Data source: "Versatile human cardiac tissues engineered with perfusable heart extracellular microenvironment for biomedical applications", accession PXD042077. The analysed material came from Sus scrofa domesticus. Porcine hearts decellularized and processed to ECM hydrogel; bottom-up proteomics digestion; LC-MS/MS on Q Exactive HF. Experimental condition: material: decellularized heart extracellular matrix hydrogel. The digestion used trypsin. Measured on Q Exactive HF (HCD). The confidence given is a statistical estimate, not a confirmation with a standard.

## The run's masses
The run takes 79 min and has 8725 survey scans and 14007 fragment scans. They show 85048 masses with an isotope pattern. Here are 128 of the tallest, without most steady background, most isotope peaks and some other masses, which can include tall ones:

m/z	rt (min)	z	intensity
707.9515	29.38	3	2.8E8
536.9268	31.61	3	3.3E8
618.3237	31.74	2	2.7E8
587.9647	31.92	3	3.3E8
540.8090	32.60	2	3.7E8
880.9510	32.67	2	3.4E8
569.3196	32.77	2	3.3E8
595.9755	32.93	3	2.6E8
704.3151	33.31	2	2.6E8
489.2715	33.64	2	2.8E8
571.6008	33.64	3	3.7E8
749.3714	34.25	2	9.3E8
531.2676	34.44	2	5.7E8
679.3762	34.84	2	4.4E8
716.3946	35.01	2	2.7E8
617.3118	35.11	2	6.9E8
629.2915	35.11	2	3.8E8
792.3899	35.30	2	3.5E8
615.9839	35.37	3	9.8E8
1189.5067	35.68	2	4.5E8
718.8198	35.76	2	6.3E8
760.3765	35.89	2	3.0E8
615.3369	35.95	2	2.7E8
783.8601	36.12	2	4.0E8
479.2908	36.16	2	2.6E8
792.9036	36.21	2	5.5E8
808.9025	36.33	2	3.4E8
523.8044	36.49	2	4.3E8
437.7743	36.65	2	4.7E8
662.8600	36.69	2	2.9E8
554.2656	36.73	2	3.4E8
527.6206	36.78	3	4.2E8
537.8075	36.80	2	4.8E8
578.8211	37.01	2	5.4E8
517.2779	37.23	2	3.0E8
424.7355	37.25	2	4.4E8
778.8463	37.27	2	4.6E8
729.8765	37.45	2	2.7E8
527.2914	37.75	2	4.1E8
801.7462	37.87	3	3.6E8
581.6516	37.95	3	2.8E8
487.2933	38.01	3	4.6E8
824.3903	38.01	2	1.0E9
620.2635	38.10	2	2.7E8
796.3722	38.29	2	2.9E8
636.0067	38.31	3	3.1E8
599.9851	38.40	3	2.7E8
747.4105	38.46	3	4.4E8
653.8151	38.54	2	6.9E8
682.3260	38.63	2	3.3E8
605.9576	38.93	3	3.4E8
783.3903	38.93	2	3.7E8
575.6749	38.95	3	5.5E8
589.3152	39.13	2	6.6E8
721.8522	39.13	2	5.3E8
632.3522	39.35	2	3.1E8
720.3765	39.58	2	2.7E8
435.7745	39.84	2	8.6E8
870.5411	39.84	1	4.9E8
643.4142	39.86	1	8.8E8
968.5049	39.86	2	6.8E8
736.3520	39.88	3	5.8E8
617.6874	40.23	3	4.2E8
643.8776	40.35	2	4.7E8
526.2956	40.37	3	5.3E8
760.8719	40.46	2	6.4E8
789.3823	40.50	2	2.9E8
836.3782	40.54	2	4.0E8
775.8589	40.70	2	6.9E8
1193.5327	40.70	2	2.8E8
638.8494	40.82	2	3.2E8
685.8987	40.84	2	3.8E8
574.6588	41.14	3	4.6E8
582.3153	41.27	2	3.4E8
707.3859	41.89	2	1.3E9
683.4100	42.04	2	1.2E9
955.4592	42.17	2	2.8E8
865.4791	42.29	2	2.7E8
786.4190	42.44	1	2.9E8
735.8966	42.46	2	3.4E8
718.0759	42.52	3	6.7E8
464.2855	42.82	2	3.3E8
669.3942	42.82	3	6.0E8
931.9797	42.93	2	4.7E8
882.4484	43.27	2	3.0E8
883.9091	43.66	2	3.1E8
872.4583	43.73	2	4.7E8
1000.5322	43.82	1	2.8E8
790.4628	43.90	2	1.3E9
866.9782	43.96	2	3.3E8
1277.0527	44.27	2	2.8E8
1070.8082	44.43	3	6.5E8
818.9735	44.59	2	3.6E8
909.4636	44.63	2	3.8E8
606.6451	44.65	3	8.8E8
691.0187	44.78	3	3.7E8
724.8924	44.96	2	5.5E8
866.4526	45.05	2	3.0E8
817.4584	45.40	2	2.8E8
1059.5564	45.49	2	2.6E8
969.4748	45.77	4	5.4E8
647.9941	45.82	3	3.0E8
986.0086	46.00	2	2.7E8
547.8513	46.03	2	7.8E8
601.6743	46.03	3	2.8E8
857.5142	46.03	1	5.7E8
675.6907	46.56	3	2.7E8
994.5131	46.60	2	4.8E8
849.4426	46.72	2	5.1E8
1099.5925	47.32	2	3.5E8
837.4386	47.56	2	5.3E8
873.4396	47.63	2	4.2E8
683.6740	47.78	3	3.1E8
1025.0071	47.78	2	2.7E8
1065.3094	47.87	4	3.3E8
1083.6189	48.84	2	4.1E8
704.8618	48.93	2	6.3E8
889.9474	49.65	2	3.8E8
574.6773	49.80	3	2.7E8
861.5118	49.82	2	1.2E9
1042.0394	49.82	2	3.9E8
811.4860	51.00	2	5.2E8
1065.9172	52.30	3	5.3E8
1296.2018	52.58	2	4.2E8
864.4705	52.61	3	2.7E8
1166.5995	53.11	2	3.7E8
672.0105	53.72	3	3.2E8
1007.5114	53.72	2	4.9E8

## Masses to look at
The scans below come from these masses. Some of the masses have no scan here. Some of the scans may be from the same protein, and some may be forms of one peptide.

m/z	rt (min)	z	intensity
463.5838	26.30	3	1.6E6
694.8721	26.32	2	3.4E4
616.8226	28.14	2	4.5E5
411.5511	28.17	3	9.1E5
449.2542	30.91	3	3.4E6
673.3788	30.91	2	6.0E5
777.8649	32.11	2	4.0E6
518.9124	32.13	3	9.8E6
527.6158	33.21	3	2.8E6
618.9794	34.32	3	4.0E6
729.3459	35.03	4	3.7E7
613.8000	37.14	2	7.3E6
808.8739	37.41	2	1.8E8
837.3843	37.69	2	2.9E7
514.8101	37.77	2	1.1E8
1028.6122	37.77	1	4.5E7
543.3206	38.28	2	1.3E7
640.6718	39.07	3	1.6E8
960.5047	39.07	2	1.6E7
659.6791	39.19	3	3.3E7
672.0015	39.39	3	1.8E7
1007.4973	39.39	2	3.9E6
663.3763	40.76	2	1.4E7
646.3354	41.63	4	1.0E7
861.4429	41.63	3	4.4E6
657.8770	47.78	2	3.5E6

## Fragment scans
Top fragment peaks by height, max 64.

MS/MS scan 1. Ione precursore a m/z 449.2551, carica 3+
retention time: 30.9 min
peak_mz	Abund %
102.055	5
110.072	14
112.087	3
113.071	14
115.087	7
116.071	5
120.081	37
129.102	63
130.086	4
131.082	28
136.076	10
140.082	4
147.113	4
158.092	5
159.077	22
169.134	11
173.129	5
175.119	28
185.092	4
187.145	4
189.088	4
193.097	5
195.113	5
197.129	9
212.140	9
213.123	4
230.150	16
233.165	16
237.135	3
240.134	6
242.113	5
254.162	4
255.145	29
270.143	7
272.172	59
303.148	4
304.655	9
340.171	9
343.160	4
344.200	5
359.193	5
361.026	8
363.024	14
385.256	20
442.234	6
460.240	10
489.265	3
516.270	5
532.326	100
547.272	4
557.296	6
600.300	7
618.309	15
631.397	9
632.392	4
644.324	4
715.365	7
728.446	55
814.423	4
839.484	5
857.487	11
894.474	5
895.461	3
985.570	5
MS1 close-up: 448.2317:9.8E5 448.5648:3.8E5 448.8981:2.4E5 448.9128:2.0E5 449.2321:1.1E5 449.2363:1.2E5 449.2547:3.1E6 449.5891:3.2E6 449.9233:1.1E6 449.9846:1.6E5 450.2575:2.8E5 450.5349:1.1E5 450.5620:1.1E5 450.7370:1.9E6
Fragment ions:
175.12  y_1 +R
272.17  y_2 +P
385.26  y_3 +I
532.33  y_4 +F
631.40  y_5 +V
728.45  y_6 +P
857.49  y_7 +E
985.57  y_8 +K
159.08  b_2 +AS
489.27  b_5 +TTK
618.31  b_6 +E
715.37  b_7 +P
814.42  b_8 +V
158.09  y_1-NH3
254.16  y_2-H2O
255.15  y_2-NH3
839.48  y_7-H2O
242.11  b_3-H2O
343.16  b_4-H2O
600.30  b_6-H2O
131.08  a_2
169.13  internal-PV-CO
189.09  internal-ST
197.13  internal-PV
212.14  internal-TK-H2O
230.15  internal-TK
359.19  internal-TKE
460.24  internal-TTKE
102.06  imm E
112.09  imm R-NH3
120.08  imm F
Call: ASTTKEPVFIPR, secure

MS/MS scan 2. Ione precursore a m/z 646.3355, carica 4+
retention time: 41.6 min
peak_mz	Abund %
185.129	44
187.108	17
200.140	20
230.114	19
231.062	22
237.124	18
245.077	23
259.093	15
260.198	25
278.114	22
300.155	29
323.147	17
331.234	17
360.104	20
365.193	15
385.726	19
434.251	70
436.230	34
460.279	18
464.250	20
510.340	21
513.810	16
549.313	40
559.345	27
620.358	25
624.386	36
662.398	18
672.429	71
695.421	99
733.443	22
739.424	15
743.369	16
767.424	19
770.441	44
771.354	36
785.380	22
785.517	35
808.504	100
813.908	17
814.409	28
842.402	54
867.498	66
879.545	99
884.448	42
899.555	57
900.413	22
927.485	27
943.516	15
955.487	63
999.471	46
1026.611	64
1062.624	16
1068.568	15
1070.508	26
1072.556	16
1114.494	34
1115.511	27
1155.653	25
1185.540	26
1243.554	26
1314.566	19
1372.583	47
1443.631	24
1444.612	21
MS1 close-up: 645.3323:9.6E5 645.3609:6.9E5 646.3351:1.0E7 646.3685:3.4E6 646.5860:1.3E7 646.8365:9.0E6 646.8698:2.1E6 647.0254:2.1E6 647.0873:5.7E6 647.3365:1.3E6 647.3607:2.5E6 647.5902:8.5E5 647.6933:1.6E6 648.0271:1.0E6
Fragment ions:
260.20  y_2 +IK
510.34  y_4 +HL
624.39  y_5 +N
695.42  y_6 +A
808.50  y_7 +L
879.55  y_8 +A
1026.61  y_9 +F
513.81  y_9²⁺
1155.65  y_10 +E
185.13  b_2 +LA
300.16  b_3 +D
785.38  b_7
842.40  b_8 +G
955.49  b_9 +L
1068.57  b_10 +L
814.41  a_8
927.49  a_9
323.15  internal-ANH
360.10  internal-DDE
365.19  internal-NHL
436.23  internal-LANH
Call: LADVDRDGLLDDEEFALANHLIK, secure

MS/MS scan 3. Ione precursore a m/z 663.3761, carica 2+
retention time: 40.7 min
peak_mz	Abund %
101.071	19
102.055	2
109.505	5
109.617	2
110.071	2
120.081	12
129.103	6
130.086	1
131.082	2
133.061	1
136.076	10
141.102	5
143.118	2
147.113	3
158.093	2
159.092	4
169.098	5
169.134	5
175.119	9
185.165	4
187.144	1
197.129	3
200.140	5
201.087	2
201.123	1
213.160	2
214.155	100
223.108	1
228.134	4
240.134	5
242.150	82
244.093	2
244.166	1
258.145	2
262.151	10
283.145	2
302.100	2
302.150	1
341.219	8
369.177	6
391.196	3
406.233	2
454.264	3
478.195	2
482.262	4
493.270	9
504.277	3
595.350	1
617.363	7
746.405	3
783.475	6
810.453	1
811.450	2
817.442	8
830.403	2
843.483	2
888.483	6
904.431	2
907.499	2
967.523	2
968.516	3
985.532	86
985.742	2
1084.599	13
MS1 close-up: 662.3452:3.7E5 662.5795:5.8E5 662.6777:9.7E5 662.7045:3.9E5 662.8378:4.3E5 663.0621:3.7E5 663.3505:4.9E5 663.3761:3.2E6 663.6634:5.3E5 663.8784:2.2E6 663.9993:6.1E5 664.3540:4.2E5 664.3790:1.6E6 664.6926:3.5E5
Fragment ions:
147.11  y_1 +K
244.17  y_2 +P
888.48  y_7
985.53  y_8 +P
493.27  y_8²⁺
1084.60  y_9 +V
242.15  b_2 +QL
341.22  b_3 +V
129.10  y_1-H2O
130.09  y_1-NH3
101.07  a_1
214.16  a_2
169.13  internal-VP-CO
185.17  internal-LV-CO
197.13  internal-VP
213.16  internal-LV
159.09  imm W
Call: QLVPGWKLC[Carbamidomethyl]PK, probable

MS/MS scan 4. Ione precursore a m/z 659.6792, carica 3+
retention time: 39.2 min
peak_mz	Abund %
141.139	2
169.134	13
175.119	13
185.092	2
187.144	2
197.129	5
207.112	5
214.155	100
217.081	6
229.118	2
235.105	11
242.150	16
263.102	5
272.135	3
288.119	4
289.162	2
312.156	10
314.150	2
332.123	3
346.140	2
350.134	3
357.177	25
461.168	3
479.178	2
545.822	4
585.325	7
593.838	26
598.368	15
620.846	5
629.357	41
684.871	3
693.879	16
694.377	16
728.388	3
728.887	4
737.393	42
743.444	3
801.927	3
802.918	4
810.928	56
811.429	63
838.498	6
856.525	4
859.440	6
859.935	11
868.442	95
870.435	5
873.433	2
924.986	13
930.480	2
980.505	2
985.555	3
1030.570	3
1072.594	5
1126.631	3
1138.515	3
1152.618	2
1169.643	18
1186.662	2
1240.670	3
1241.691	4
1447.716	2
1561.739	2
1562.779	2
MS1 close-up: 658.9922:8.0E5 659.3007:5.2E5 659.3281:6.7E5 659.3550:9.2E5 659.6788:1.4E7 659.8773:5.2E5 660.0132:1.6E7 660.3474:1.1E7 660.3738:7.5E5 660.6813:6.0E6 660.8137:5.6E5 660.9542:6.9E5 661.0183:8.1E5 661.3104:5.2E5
Fragment ions:
175.12  y_1 +R
289.16  y_2 +N
598.37  y_5 +PLV
1186.66  y_10
593.84  y_10²⁺
629.36  y_11²⁺ +A
693.88  y_12²⁺ +E
737.39  y_13²⁺ +S
810.93  y_14²⁺ +F
868.44  y_15²⁺ +D
924.99  y_16²⁺ +L
242.15  b_2 +[Carbamidomethyl]-AL
357.18  b_3 +D
272.14  y_2-NH3
985.56  y_8-NH3
1072.59  y_9-NH3
1169.64  y_10-NH3
585.33  y_10-NH3²⁺
1240.67  y_11-NH3
620.85  y_11-NH3²⁺
684.87  y_12-H2O²⁺
728.39  y_13-H2O²⁺
728.89  y_13-NH3²⁺
801.93  y_14-H2O²⁺
859.44  y_15-H2O²⁺
859.94  y_15-NH3²⁺
214.16  a_2
185.09  internal-PS
217.08  internal-SE
229.12  internal-LD
263.10  internal-DF
288.12  internal-SEA
332.12  internal-DFS-H2O
350.13  internal-DFS
479.18  internal-DFSE
694.38  y_12²⁺ M+1
811.43  y_14²⁺ M+1
Call: [Carbamidomethyl]-ALDFSEAPSFTRPLVNR, probable

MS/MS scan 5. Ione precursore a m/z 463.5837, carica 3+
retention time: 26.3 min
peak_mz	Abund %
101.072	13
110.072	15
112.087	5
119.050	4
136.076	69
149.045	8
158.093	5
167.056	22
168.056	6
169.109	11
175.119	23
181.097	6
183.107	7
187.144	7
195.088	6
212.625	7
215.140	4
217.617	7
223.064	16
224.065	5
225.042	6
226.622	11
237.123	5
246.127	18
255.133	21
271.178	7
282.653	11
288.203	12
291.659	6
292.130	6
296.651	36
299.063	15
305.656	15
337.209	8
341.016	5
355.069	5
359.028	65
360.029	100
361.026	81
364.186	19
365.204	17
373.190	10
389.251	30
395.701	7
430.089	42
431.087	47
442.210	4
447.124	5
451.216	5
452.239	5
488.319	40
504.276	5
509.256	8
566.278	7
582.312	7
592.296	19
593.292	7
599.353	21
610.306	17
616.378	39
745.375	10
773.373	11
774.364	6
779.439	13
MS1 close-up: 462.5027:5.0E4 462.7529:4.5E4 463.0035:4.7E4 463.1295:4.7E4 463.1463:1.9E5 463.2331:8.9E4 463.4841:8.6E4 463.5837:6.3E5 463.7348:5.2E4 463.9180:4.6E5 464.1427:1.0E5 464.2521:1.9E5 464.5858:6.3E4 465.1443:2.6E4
Fragment ions:
175.12  y_1 +R
288.20  y_2 +L
389.25  y_3 +T
488.32  y_4 +V
616.38  y_5 +Q
779.44  y_6 +Y
365.20  b_3 +RAH
183.11  b_3²⁺
452.24  b_4 +S
226.62  b_4²⁺
509.26  b_5 +G
255.13  b_5²⁺
610.31  b_6 +T
305.66  b_6²⁺
773.37  b_7 +Y
451.22  b_8²⁺ +Q
158.09  y_1-NH3
271.18  y_2-NH3
599.35  y_5-NH3
217.62  b_4-H2O²⁺
246.13  b_5-H2O²⁺
592.30  b_6-H2O
296.65  b_6-H2O²⁺
442.21  b_8-H2O²⁺
337.21  a_3
582.31  a_6
745.38  a_7
187.14  internal-TL-CO
215.14  internal-TL
292.13  internal-YQ
101.07  imm Q
110.07  imm H
112.09  imm R-NH3
136.08  imm Y
Call: RAHSGTYQVTLR, secure

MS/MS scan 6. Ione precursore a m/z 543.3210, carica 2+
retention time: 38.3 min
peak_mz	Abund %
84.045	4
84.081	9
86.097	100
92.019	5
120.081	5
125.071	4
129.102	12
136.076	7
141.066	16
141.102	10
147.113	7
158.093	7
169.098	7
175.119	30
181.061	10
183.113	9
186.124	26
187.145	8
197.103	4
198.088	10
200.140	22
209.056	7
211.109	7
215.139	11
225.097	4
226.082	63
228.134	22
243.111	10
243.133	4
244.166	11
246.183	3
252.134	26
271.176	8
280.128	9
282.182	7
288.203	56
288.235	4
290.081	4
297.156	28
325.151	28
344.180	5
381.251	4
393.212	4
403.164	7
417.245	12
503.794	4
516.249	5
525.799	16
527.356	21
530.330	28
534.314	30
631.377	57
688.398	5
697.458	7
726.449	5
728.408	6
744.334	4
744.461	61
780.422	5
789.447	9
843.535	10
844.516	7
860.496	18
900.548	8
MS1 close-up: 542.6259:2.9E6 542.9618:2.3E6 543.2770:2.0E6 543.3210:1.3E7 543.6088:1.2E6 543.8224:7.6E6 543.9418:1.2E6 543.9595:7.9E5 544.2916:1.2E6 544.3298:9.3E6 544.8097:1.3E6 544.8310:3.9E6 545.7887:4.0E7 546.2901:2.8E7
Fragment ions:
175.12  y_1 +R
288.20  y_2 +I
417.25  y_3 +E
530.33  y_4 +L
631.38  y_5 +T
744.46  y_6 +L
843.54  y_7 +V
900.55  y_8 +G
243.11  b_2 +[Carbamidomethyl]-QG
271.18  y_2-NH3
726.45  y_6-H2O
225.10  b_2-H2O
226.08  b_2-NH3
325.15  b_3-NH3
780.42  b_7-H2O
158.09  a_1
534.31  precursor-H2O²⁺
187.15  internal-LT-CO
215.14  internal-LT
243.13  internal-LE
344.18  internal-TLE
84.05  imm E-H2O
86.10  imm L/I
Call: [Carbamidomethyl]-QGVLTLEIR, favoured

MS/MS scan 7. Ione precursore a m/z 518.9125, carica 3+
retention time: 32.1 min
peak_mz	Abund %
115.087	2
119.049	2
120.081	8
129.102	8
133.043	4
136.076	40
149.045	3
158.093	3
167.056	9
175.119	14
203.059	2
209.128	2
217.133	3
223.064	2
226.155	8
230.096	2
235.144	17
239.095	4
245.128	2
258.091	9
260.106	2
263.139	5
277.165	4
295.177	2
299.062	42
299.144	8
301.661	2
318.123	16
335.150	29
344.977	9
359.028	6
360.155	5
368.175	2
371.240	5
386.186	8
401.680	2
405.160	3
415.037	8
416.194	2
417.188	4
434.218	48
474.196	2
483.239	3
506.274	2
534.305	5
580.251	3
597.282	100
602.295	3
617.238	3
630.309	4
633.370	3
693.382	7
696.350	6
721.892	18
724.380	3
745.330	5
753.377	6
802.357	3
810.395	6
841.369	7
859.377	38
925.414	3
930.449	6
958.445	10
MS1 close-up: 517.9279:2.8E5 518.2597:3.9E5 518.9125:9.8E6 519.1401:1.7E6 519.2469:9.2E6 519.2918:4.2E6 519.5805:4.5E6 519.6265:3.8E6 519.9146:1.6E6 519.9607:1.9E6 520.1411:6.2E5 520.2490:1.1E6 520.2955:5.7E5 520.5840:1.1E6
Fragment ions:
175.12  y_1 +R
335.15  y_2 +C[Carbamidomethyl]
434.22  y_3 +V
597.28  y_4 +Y
299.14  y_4²⁺
696.35  y_5 +V
753.38  y_6 +G
810.40  y_7 +G
925.41  y_8 +D
226.16  b_2 +KP
386.19  b_3 +C[Carbamidomethyl]
483.24  b_4 +P
630.31  b_5 +F
745.33  b_6 +D
802.36  b_7 +G
401.68  b_7²⁺
859.38  b_8 +G
958.45  b_9 +V
158.09  y_1-NH3
318.12  y_2-NH3
417.19  y_3-NH3
580.25  y_4-NH3
209.13  b_2-NH3
368.18  b_3-H2O
841.37  b_8-H2O
930.45  a_9
217.13  internal-PF-CO
230.10  internal-PC[Carbamidomethyl]-CO
235.14  internal-VY-CO
245.13  internal-PF
258.09  internal-PC[Carbamidomethyl]
260.11  internal-VC[Carbamidomethyl]
263.14  internal-VY
360.16  internal-PFD
405.16  internal-C[Carbamidomethyl]PF
474.20  internal-PFDGG
617.24  internal-PC[Carbamidomethyl]PFD
120.08  imm F
133.04  imm C(cam)
136.08  imm Y
Call: KPC[Carbamidomethyl]PFDGGVYVC[Carbamidomethyl]R, secure

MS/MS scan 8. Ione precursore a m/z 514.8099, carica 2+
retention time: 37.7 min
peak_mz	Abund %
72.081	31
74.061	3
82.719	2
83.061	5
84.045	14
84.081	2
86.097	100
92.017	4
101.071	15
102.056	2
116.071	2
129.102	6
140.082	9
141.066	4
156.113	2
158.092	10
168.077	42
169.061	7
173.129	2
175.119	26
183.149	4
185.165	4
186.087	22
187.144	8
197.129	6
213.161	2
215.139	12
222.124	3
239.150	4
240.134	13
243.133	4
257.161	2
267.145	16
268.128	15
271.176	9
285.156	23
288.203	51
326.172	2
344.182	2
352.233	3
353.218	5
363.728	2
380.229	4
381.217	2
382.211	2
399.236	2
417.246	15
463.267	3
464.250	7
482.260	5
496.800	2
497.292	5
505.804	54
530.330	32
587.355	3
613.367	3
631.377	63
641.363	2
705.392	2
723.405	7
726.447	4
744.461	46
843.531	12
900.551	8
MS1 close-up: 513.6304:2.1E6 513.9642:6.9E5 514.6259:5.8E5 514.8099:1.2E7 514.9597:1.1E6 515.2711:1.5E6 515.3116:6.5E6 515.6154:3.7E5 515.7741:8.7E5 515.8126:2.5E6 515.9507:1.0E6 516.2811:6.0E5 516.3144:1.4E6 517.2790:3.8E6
Fragment ions:
175.12  y_1 +R
288.20  y_2 +I
417.25  y_3 +E
530.33  y_4 +L
631.38  y_5 +T
744.46  y_6 +L
843.53  y_7 +V
900.55  y_8 +G
186.09  b_2 +QG
285.16  b_3 +V
271.18  y_2-NH3
399.24  y_3-H2O
613.37  y_5-H2O
726.45  y_6-H2O
363.73  y_6-H2O²⁺
168.08  b_2-H2O
169.06  b_2-NH3
267.15  b_3-H2O
268.13  b_3-NH3
380.23  b_4-H2O
381.22  b_4-NH3
482.26  b_5-NH3
723.41  b_7-H2O
101.07  a_1
158.09  a_2
257.16  a_3
505.80  precursor-H2O²⁺
185.17  internal-VL-CO
187.14  internal-LT-CO
197.13  internal-LT-H2O
213.16  internal-VL
215.14  internal-LT
243.13  internal-LE
326.17  internal-TLE-H2O
344.18  internal-TLE
72.08  imm V
74.06  imm T
84.05  imm E-H2O
86.10  imm L/I
102.06  imm E
Call: QGVLTLEIR, secure

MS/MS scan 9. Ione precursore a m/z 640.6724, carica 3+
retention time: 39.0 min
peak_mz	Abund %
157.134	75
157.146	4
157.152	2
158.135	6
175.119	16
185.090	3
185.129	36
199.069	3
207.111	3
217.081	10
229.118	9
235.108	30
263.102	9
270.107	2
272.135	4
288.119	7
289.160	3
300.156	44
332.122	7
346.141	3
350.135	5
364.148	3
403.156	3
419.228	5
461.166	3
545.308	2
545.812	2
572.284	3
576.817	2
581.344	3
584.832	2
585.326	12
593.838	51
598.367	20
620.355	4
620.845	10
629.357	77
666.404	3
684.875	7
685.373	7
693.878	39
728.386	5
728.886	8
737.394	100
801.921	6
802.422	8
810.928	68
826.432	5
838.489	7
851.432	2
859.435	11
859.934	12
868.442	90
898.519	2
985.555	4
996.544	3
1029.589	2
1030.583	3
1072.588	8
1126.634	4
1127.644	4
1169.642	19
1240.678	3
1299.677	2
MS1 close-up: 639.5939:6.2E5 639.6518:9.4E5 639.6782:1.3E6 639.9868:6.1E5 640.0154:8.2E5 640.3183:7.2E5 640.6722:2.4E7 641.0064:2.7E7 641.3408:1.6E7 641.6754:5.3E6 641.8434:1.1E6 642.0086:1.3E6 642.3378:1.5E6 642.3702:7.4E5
Compared with scan 4, the neutral mass is about 57.02 Da lighter. The peaks in common include that scan's y_2, y_5, y_10²⁺, y_11²⁺, y_12²⁺, y_13²⁺, y_14²⁺ and y_15²⁺. Shifted by that mass: that scan's b_2 to 185.13, b_3 to 300.16.
Fragment ions:
175.12  y_1 +R
289.16  y_2 +N
598.37  y_5 +PLV
545.31  y_9²⁺
593.84  y_10²⁺ +P
629.36  y_11²⁺ +A
693.88  y_12²⁺ +E
737.39  y_13²⁺ +S
810.93  y_14²⁺ +F
868.44  y_15²⁺ +D
185.13  b_2 +AL
300.16  b_3 +D
272.14  y_2-NH3
581.34  y_5-NH3
838.49  y_7-NH3
985.56  y_8-NH3
1072.59  y_9-NH3
1169.64  y_10-NH3
584.83  y_10-H2O²⁺
585.33  y_10-NH3²⁺
1240.68  y_11-NH3
620.36  y_11-H2O²⁺
620.85  y_11-NH3²⁺
684.88  y_12-H2O²⁺
728.39  y_13-H2O²⁺
728.89  y_13-NH3²⁺
801.92  y_14-H2O²⁺
802.42  y_14-NH3²⁺
859.44  y_15-H2O²⁺
859.93  y_15-NH3²⁺
157.13  a_2
185.09  internal-PS
199.07  internal-SE-H2O
207.11  internal-FS-CO
217.08  internal-SE
229.12  internal-LD
235.11  internal-FS
263.10  internal-DF
270.11  internal-SEA-H2O
288.12  internal-SEA
332.12  internal-DFS-H2O
346.14  internal-FSE-H2O
350.14  internal-DFS
364.15  internal-FSE
158.14  a_2 M+1
545.81  y_9²⁺ M+1
685.37  y_12-H2O²⁺ M+1
Call: ALDFSEAPSFTRPLVNR, secure

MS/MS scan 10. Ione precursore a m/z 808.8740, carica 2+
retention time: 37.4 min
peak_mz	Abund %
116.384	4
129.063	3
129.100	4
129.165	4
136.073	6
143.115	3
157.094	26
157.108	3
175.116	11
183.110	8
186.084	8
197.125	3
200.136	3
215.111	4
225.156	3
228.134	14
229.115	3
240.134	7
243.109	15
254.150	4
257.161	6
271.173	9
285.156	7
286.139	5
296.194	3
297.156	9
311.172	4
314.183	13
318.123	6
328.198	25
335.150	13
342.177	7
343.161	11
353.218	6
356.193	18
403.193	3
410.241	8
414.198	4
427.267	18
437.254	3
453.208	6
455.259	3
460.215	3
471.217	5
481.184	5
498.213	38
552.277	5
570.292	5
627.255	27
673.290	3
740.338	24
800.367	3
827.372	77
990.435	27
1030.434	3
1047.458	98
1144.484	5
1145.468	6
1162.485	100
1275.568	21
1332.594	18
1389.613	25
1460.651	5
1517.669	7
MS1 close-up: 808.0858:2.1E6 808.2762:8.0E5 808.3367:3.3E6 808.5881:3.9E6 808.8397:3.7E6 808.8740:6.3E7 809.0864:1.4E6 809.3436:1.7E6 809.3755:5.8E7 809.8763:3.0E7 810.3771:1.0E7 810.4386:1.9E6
Fragment ions:
335.15  y_2 +C[Carbamidomethyl]R
498.21  y_3 +Y
627.26  y_4 +E
740.34  y_5 +L
827.37  y_6 +S
990.44  y_7 +Y
1047.46  y_8 +G
1162.49  y_9 +D
1275.57  y_10 +L
1332.59  y_11 +G
1389.61  y_12 +G
1460.65  y_13 +A
1517.67  y_14 +G
228.13  b_3 +VGA
285.16  b_4 +G
342.18  b_5 +G
455.26  b_6 +L
570.29  b_7 +D
157.11  y_1-H2O
318.12  y_2-NH3
481.18  y_3-NH3
1030.43  y_8-NH3
1145.47  y_9-NH3
437.25  b_6-H2O
552.28  b_7-H2O
257.16  a_4
314.18  a_5
427.27  a_6
800.37  precursor-NH3²⁺
243.11  internal-GAGG
286.14  internal-GLD
343.16  internal-GGLD
136.07  imm Y
Call: VGAGGLDGYSLEYC[Carbamidomethyl]R, secure

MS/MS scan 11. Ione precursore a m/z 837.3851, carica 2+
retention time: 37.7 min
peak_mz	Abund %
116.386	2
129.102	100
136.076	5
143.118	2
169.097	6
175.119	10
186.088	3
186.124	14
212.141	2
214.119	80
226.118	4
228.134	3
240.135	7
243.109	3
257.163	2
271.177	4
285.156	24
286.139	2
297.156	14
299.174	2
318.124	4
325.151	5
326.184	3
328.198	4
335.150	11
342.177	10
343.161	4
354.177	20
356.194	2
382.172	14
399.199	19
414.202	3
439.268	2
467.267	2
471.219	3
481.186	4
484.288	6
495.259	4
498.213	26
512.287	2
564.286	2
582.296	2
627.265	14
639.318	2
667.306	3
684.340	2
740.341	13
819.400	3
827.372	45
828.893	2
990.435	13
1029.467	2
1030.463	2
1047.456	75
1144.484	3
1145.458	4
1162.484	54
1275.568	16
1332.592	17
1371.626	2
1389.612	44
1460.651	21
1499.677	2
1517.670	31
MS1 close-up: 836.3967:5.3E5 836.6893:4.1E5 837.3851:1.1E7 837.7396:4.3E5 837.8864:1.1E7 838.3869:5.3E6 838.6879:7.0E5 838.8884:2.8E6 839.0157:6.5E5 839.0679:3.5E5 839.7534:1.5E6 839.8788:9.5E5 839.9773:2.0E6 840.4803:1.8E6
Compared with scan 10, the neutral mass is about 57.02 Da heavier. The peaks in common include scan 10's y_7, y_8, y_9, y_10, y_11, y_12, y_13 and y_14. Shifted by that mass: that scan's b_3 to 285.16, b_4 to 342.18, b_5 to 399.20, b_6 to 512.29.
Fragment ions:
175.12  y_1 +R
335.15  y_2 +C[Carbamidomethyl]
498.21  y_3 +Y
740.34  y_5 +LE
827.37  y_6 +S
990.44  y_7 +Y
1047.46  y_8 +G
1162.48  y_9 +D
1275.57  y_10 +L
1332.59  y_11 +G
1389.61  y_12 +G
1460.65  y_13 +A
1517.67  y_14 +G
214.12  b_2 +[Carbamidomethyl]-VG
285.16  b_3 +A
342.18  b_4 +G
399.20  b_5 +G
512.29  b_6 +L
318.12  y_2-NH3
481.19  y_3-NH3
1144.48  y_9-H2O
1145.46  y_9-NH3
129.10  a_1
186.12  a_2
257.16  a_3
484.29  a_6
186.09  internal-GAG
228.13  internal-GGL
243.11  internal-GAGG
286.14  internal-GLD
299.17  internal-AGGL
343.16  internal-GGLD
136.08  imm Y
Call: [Carbamidomethyl]-VGAGGLDGYSLEYC[Carbamidomethyl]R, favoured

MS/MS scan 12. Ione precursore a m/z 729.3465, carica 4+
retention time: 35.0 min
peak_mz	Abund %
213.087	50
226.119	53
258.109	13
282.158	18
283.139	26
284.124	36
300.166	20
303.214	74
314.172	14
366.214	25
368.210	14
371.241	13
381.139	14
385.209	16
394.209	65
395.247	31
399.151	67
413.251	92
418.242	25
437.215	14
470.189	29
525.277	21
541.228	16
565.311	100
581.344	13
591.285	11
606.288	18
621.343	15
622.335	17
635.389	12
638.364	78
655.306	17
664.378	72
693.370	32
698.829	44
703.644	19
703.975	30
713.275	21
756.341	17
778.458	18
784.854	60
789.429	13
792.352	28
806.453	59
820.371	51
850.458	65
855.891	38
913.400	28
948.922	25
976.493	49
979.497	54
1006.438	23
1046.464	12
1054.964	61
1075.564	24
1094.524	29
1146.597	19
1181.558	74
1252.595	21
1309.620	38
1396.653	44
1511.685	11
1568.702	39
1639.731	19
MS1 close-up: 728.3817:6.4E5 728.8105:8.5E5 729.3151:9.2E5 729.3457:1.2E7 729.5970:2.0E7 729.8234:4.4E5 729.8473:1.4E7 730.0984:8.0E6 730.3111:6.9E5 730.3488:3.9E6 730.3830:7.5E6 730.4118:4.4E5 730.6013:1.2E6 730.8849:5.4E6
Fragment ions:
303.21  y_2 +RK
418.24  y_3 +D
565.31  y_4 +F
664.38  y_5 +V
850.46  y_6 +W
979.50  y_7 +E
1094.52  y_8 +D
1181.56  y_9 +S
591.29  y_9²⁺
1252.60  y_10 +A
1309.62  y_11 +G
655.31  y_11²⁺
437.22  y_11³⁺
1396.65  y_12 +S
698.83  y_12²⁺
1511.69  y_13 +D
756.34  y_13²⁺
1568.70  y_14 +G
784.85  y_14²⁺
1639.73  y_15 +A
820.37  y_15²⁺
855.89  y_16²⁺ +A
913.40  y_17²⁺ +D
948.92  y_18²⁺ +A
1006.44  y_19²⁺ +D
1054.96  y_20²⁺ +P
703.64  y_20³⁺
300.17  b_3 +GNK
413.25  b_4 +I
581.34  b_6 +PA
638.36  b_7 +G
368.21  b_8²⁺ +P
806.45  b_9 +A
282.16  b_3-H2O
283.14  b_3-NH3
621.34  b_7-NH3
789.43  b_9-NH3
778.46  a_9
213.09  internal-PD
226.12  internal-PAG
258.11  internal-ADA
284.12  internal-APD
394.21  internal-PAGPA
399.15  internal-PDAD
470.19  internal-PDADA
541.23  internal-PDADAA
703.98  y_20³⁺ M+1
Call: GNKIPAGPAPDADAAGDSGASDEWVFDRK, secure

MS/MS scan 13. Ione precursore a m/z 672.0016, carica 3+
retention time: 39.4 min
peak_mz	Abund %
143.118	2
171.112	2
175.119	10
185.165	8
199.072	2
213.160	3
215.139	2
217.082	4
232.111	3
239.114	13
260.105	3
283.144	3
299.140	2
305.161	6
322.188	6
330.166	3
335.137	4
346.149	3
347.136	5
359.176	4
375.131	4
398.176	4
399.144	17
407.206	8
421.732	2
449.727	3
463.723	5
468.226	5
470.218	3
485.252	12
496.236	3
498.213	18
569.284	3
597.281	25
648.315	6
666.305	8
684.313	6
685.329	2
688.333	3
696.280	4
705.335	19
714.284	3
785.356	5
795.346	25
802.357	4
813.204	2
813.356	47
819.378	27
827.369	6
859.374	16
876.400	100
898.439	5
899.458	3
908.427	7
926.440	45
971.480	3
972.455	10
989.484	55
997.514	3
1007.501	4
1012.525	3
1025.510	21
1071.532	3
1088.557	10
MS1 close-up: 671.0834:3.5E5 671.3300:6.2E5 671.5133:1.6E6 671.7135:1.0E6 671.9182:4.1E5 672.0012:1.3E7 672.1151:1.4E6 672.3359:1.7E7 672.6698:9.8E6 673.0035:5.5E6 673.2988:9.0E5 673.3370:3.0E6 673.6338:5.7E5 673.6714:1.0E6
Fragment ions:
175.12  y_1 +R
322.19  y_2 +F
485.25  y_3 +Y
648.32  y_4 +Y
705.34  y_5 +G
819.38  y_6 +N
876.40  y_7 +G
989.48  y_8 +I
1088.56  y_9 +V
239.11  b_2 +TH
399.14  b_3 +C[Carbamidomethyl]
498.21  b_4 +V
597.28  b_5 +V
684.31  b_6 +S
813.36  b_7 +E
926.44  b_8 +L
463.72  b_8²⁺
1025.51  b_9 +V
305.16  y_2-NH3
468.23  y_3-NH3
802.36  y_6-NH3
859.37  y_7-NH3
972.46  y_8-NH3
1071.53  y_9-NH3
666.31  b_6-H2O
795.35  b_7-H2O
398.18  b_7-H2O²⁺
908.43  b_8-H2O
1007.50  b_9-H2O
470.22  a_4
569.28  a_5
785.36  a_7
898.44  a_8
997.51  a_9
143.12  internal-IG-CO
171.11  internal-IG
185.17  internal-LV-CO
199.07  internal-SE-H2O
213.16  internal-LV
217.08  internal-SE
232.11  internal-C[Carbamidomethyl]V-CO
260.11  internal-C[Carbamidomethyl]V
330.17  internal-SEL
335.14  internal-NGY
359.18  internal-C[Carbamidomethyl]VV
496.24  internal-HC[Carbamidomethyl]VV
Call: THC[Carbamidomethyl]VVSELVIGNGYYFR, secure

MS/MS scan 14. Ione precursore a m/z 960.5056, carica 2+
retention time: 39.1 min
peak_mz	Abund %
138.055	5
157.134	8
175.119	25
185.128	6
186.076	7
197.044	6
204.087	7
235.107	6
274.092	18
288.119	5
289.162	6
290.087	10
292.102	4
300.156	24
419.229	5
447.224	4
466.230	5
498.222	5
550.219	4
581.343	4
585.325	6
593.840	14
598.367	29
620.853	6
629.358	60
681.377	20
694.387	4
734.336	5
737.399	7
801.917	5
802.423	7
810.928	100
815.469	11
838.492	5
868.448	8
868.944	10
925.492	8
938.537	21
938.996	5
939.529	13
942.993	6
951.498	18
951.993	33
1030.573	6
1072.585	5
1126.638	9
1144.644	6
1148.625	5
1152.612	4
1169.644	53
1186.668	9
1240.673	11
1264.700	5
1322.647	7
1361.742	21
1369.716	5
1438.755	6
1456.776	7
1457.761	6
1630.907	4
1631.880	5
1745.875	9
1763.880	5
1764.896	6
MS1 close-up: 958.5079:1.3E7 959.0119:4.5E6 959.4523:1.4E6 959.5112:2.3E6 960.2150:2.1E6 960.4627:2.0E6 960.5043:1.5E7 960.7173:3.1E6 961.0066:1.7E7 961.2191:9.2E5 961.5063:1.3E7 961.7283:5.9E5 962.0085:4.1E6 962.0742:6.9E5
Same neutral mass as scan 9, at another charge and at about the same time. Recurring here: that scan's y_1, y_2, y_5, y_10²⁺, y_11²⁺, y_13²⁺, y_14²⁺ and y_15²⁺.
Fragment ions:
175.12  y_1 +R
289.16  y_2 +N
598.37  y_5 +PLV
1186.67  y_10
593.84  y_10²⁺
629.36  y_11²⁺ +A
737.40  y_13²⁺ +SE
810.93  y_14²⁺ +F
868.45  y_15²⁺ +D
185.13  b_2 +AL
300.16  b_3 +D
447.22  b_4 +F
734.34  b_7 +SEA
1322.65  b_12
1745.88  b_16
581.34  y_5-NH3
838.49  y_7-NH3
1072.59  y_9-NH3
1169.64  y_10-NH3
585.33  y_10-NH3²⁺
1240.67  y_11-NH3
1369.72  y_12-NH3
801.92  y_14-H2O²⁺
802.42  y_14-NH3²⁺
157.13  a_2
419.23  a_4
951.50  precursor-H2O²⁺
951.99  precursor-NH3²⁺
235.11  internal-FS
288.12  internal-SEA
868.94  y_15²⁺ M+1
Call: ALDFSEAPSFTRPLVNR, secure

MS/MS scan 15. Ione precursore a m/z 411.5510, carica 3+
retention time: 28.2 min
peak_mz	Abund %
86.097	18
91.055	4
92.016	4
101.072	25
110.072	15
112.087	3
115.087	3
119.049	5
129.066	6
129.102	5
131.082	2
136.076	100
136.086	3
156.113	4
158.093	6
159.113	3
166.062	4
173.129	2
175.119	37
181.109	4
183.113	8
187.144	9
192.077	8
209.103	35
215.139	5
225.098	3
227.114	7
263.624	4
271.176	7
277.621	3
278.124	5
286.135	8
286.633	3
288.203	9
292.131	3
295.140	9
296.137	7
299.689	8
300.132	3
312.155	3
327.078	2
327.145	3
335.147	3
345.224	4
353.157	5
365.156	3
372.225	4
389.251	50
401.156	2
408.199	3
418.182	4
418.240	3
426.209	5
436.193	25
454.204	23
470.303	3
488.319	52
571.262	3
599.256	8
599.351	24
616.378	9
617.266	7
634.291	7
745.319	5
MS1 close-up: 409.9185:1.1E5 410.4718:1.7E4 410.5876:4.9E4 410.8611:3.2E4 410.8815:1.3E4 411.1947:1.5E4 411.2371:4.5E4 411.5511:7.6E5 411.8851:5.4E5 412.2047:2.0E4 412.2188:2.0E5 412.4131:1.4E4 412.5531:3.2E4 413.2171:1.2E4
Against scan 5, this peptide measures about 156.10 Da lighter. Shared peaks include scan 5's y_1, y_2, y_3, y_4 and y_5. Moved by the same mass: that scan's b_3 to 209.10 (b_2 here), b_4 to 296.14 (b_3 here), b_5 to 353.16 (b_4 here), b_6 to 454.20 (b_5 here), b_7 to 617.27 (b_6 here).
Fragment ions:
175.12  y_1 +R
288.20  y_2 +L
389.25  y_3 +T
488.32  y_4 +V
616.38  y_5 +Q
209.10  b_2 +AH
296.14  b_3 +S
353.16  b_4 +G
454.20  b_5 +T
617.27  b_6 +Y
158.09  y_1-NH3
271.18  y_2-NH3
372.23  y_3-NH3
599.35  y_5-NH3
299.69  y_5-H2O²⁺
278.12  b_3-H2O
335.15  b_4-H2O
436.19  b_5-H2O
599.26  b_6-H2O
300.13  b_6-H2O²⁺
181.11  a_2
426.21  a_5
187.14  internal-TL-CO
215.14  internal-TL
225.10  internal-HS
292.13  internal-YQ
86.10  imm L/I
101.07  imm Q
110.07  imm H
112.09  imm R-NH3
136.08  imm Y
Call: AHSGTYQVTLR, secure

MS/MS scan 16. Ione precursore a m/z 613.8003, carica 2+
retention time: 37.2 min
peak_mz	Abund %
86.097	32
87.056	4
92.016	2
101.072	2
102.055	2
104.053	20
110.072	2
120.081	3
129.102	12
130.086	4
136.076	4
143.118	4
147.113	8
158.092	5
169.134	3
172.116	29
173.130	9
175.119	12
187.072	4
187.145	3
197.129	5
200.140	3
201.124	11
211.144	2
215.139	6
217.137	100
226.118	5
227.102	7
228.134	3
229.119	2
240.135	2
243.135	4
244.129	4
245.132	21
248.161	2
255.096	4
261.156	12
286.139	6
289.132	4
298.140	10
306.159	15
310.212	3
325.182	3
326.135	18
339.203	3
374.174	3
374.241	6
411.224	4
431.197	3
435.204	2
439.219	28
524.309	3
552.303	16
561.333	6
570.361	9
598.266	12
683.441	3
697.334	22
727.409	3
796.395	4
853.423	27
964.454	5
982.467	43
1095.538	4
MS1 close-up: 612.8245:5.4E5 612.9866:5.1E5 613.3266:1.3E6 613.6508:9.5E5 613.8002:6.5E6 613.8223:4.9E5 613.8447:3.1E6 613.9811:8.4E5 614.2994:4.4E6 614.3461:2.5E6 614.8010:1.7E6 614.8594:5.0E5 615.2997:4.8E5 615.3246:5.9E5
Fragment ions:
175.12  y_1 +R
306.16  y_2 +M
435.20  y_3 +E
598.27  y_4 +Y
697.33  y_5 +V
796.40  y_6 +V
853.42  y_7 +G
982.47  y_8 +E
245.13  b_2 +MI
374.17  b_3 +E
431.20  b_4 +G
158.09  y_1-NH3
289.13  y_2-NH3
964.45  y_8-H2O
217.14  a_2
187.07  internal-EG
215.14  internal-IE-CO
243.14  internal-IE
286.14  internal-EGV
86.10  imm L/I
102.06  imm E
104.05  imm M
136.08  imm Y
Call: MIEGVVYEMR, secure

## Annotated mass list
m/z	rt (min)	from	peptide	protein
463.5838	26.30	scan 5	RAHSGTYQVTLR	Myosin-binding protein C, cardiac-type (A0A8D0VYE9)
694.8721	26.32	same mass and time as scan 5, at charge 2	RAHSGTYQVTLR	Myosin-binding protein C, cardiac-type (A0A8D0VYE9)
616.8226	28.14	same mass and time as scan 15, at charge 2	AHSGTYQVTLR	Myosin-binding protein C, cardiac-type (A0A8D0VYE9)
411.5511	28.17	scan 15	AHSGTYQVTLR	Myosin-binding protein C, cardiac-type (A0A8D0VYE9)
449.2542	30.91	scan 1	ASTTKEPVFIPR	Myosin-binding protein C, cardiac-type (A0A8D0VYE9)
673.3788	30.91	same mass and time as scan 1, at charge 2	ASTTKEPVFIPR	Myosin-binding protein C, cardiac-type (A0A8D0VYE9)
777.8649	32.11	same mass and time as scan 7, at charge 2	KPC[Carbamidomethyl]PFDGGVYVC[Carbamidomethyl]R	Myosin-binding protein C, cardiac-type (A0A8D0VYE9)
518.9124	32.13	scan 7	KPC[Carbamidomethyl]PFDGGVYVC[Carbamidomethyl]R	Myosin-binding protein C, cardiac-type (A0A8D0VYE9)
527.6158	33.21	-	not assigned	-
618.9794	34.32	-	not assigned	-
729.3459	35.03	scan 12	GNKIPAGPAPDADAAGDSGASDEWVFDRK	Myosin-binding protein C, cardiac-type (A0A8D0VYE9)
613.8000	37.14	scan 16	MIEGVVYEMR	Myosin-binding protein C, cardiac-type (A0A8D0VYE9)
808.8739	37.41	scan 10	VGAGGLDGYSLEYC[Carbamidomethyl]R	Myosin-binding protein C, cardiac-type (A0A8D0VYE9)
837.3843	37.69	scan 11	[Carbamidomethyl]-VGAGGLDGYSLEYC[Carbamidomethyl]R (uncertain)	Myosin-binding protein C, cardiac-type (A0A8D0VYE9), if the peptide is right
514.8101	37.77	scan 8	QGVLTLEIR	Myosin-binding protein C, cardiac-type (A0A8D0VYE9)
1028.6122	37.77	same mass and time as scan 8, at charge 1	QGVLTLEIR	Myosin-binding protein C, cardiac-type (A0A8D0VYE9)
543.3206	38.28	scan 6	[Carbamidomethyl]-QGVLTLEIR (uncertain)	Myosin-binding protein C, cardiac-type (A0A8D0VYE9), if the peptide is right
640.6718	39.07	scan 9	ALDFSEAPSFTRPLVNR	Myosin-binding protein C, cardiac-type (A0A8D0VYE9)
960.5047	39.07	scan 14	ALDFSEAPSFTRPLVNR	Myosin-binding protein C, cardiac-type (A0A8D0VYE9)
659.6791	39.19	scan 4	[Carbamidomethyl]-ALDFSEAPSFTRPLVNR	Myosin-binding protein C, cardiac-type (A0A8D0VYE9)
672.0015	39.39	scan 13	THC[Carbamidomethyl]VVSELVIGNGYYFR	Myosin-binding protein C, cardiac-type (A0A8D0VYE9)
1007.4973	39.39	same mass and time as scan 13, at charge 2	THC[Carbamidomethyl]VVSELVIGNGYYFR	Myosin-binding protein C, cardiac-type (A0A8D0VYE9)
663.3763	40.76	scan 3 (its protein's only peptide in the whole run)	QLVPGWKLC[Carbamidomethyl]PK	ARL14EP (rests on one peptide)
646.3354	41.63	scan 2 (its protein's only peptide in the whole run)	LADVDRDGLLDDEEFALANHLIK	EHD1 (rests on one peptide)
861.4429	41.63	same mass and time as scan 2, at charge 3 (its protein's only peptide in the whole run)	LADVDRDGLLDDEEFALANHLIK	EHD1 (rests on one peptide)
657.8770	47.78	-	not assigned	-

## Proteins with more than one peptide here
- Scans 1, 4, 5, 7, 8, 9, 10, 12, 13, 14, 15 and 16: 10 peptides of Myosin-binding protein C, cardiac-type (A0A8D0VYE9). These scans cover residues 870-898, 1018-1027, 1078-1092, 1219-1230, 1304-1320, 1333-1344, 1356-1372 and 1415-1436 of its 1457 residues. Scans 6 and 11 may belong here too.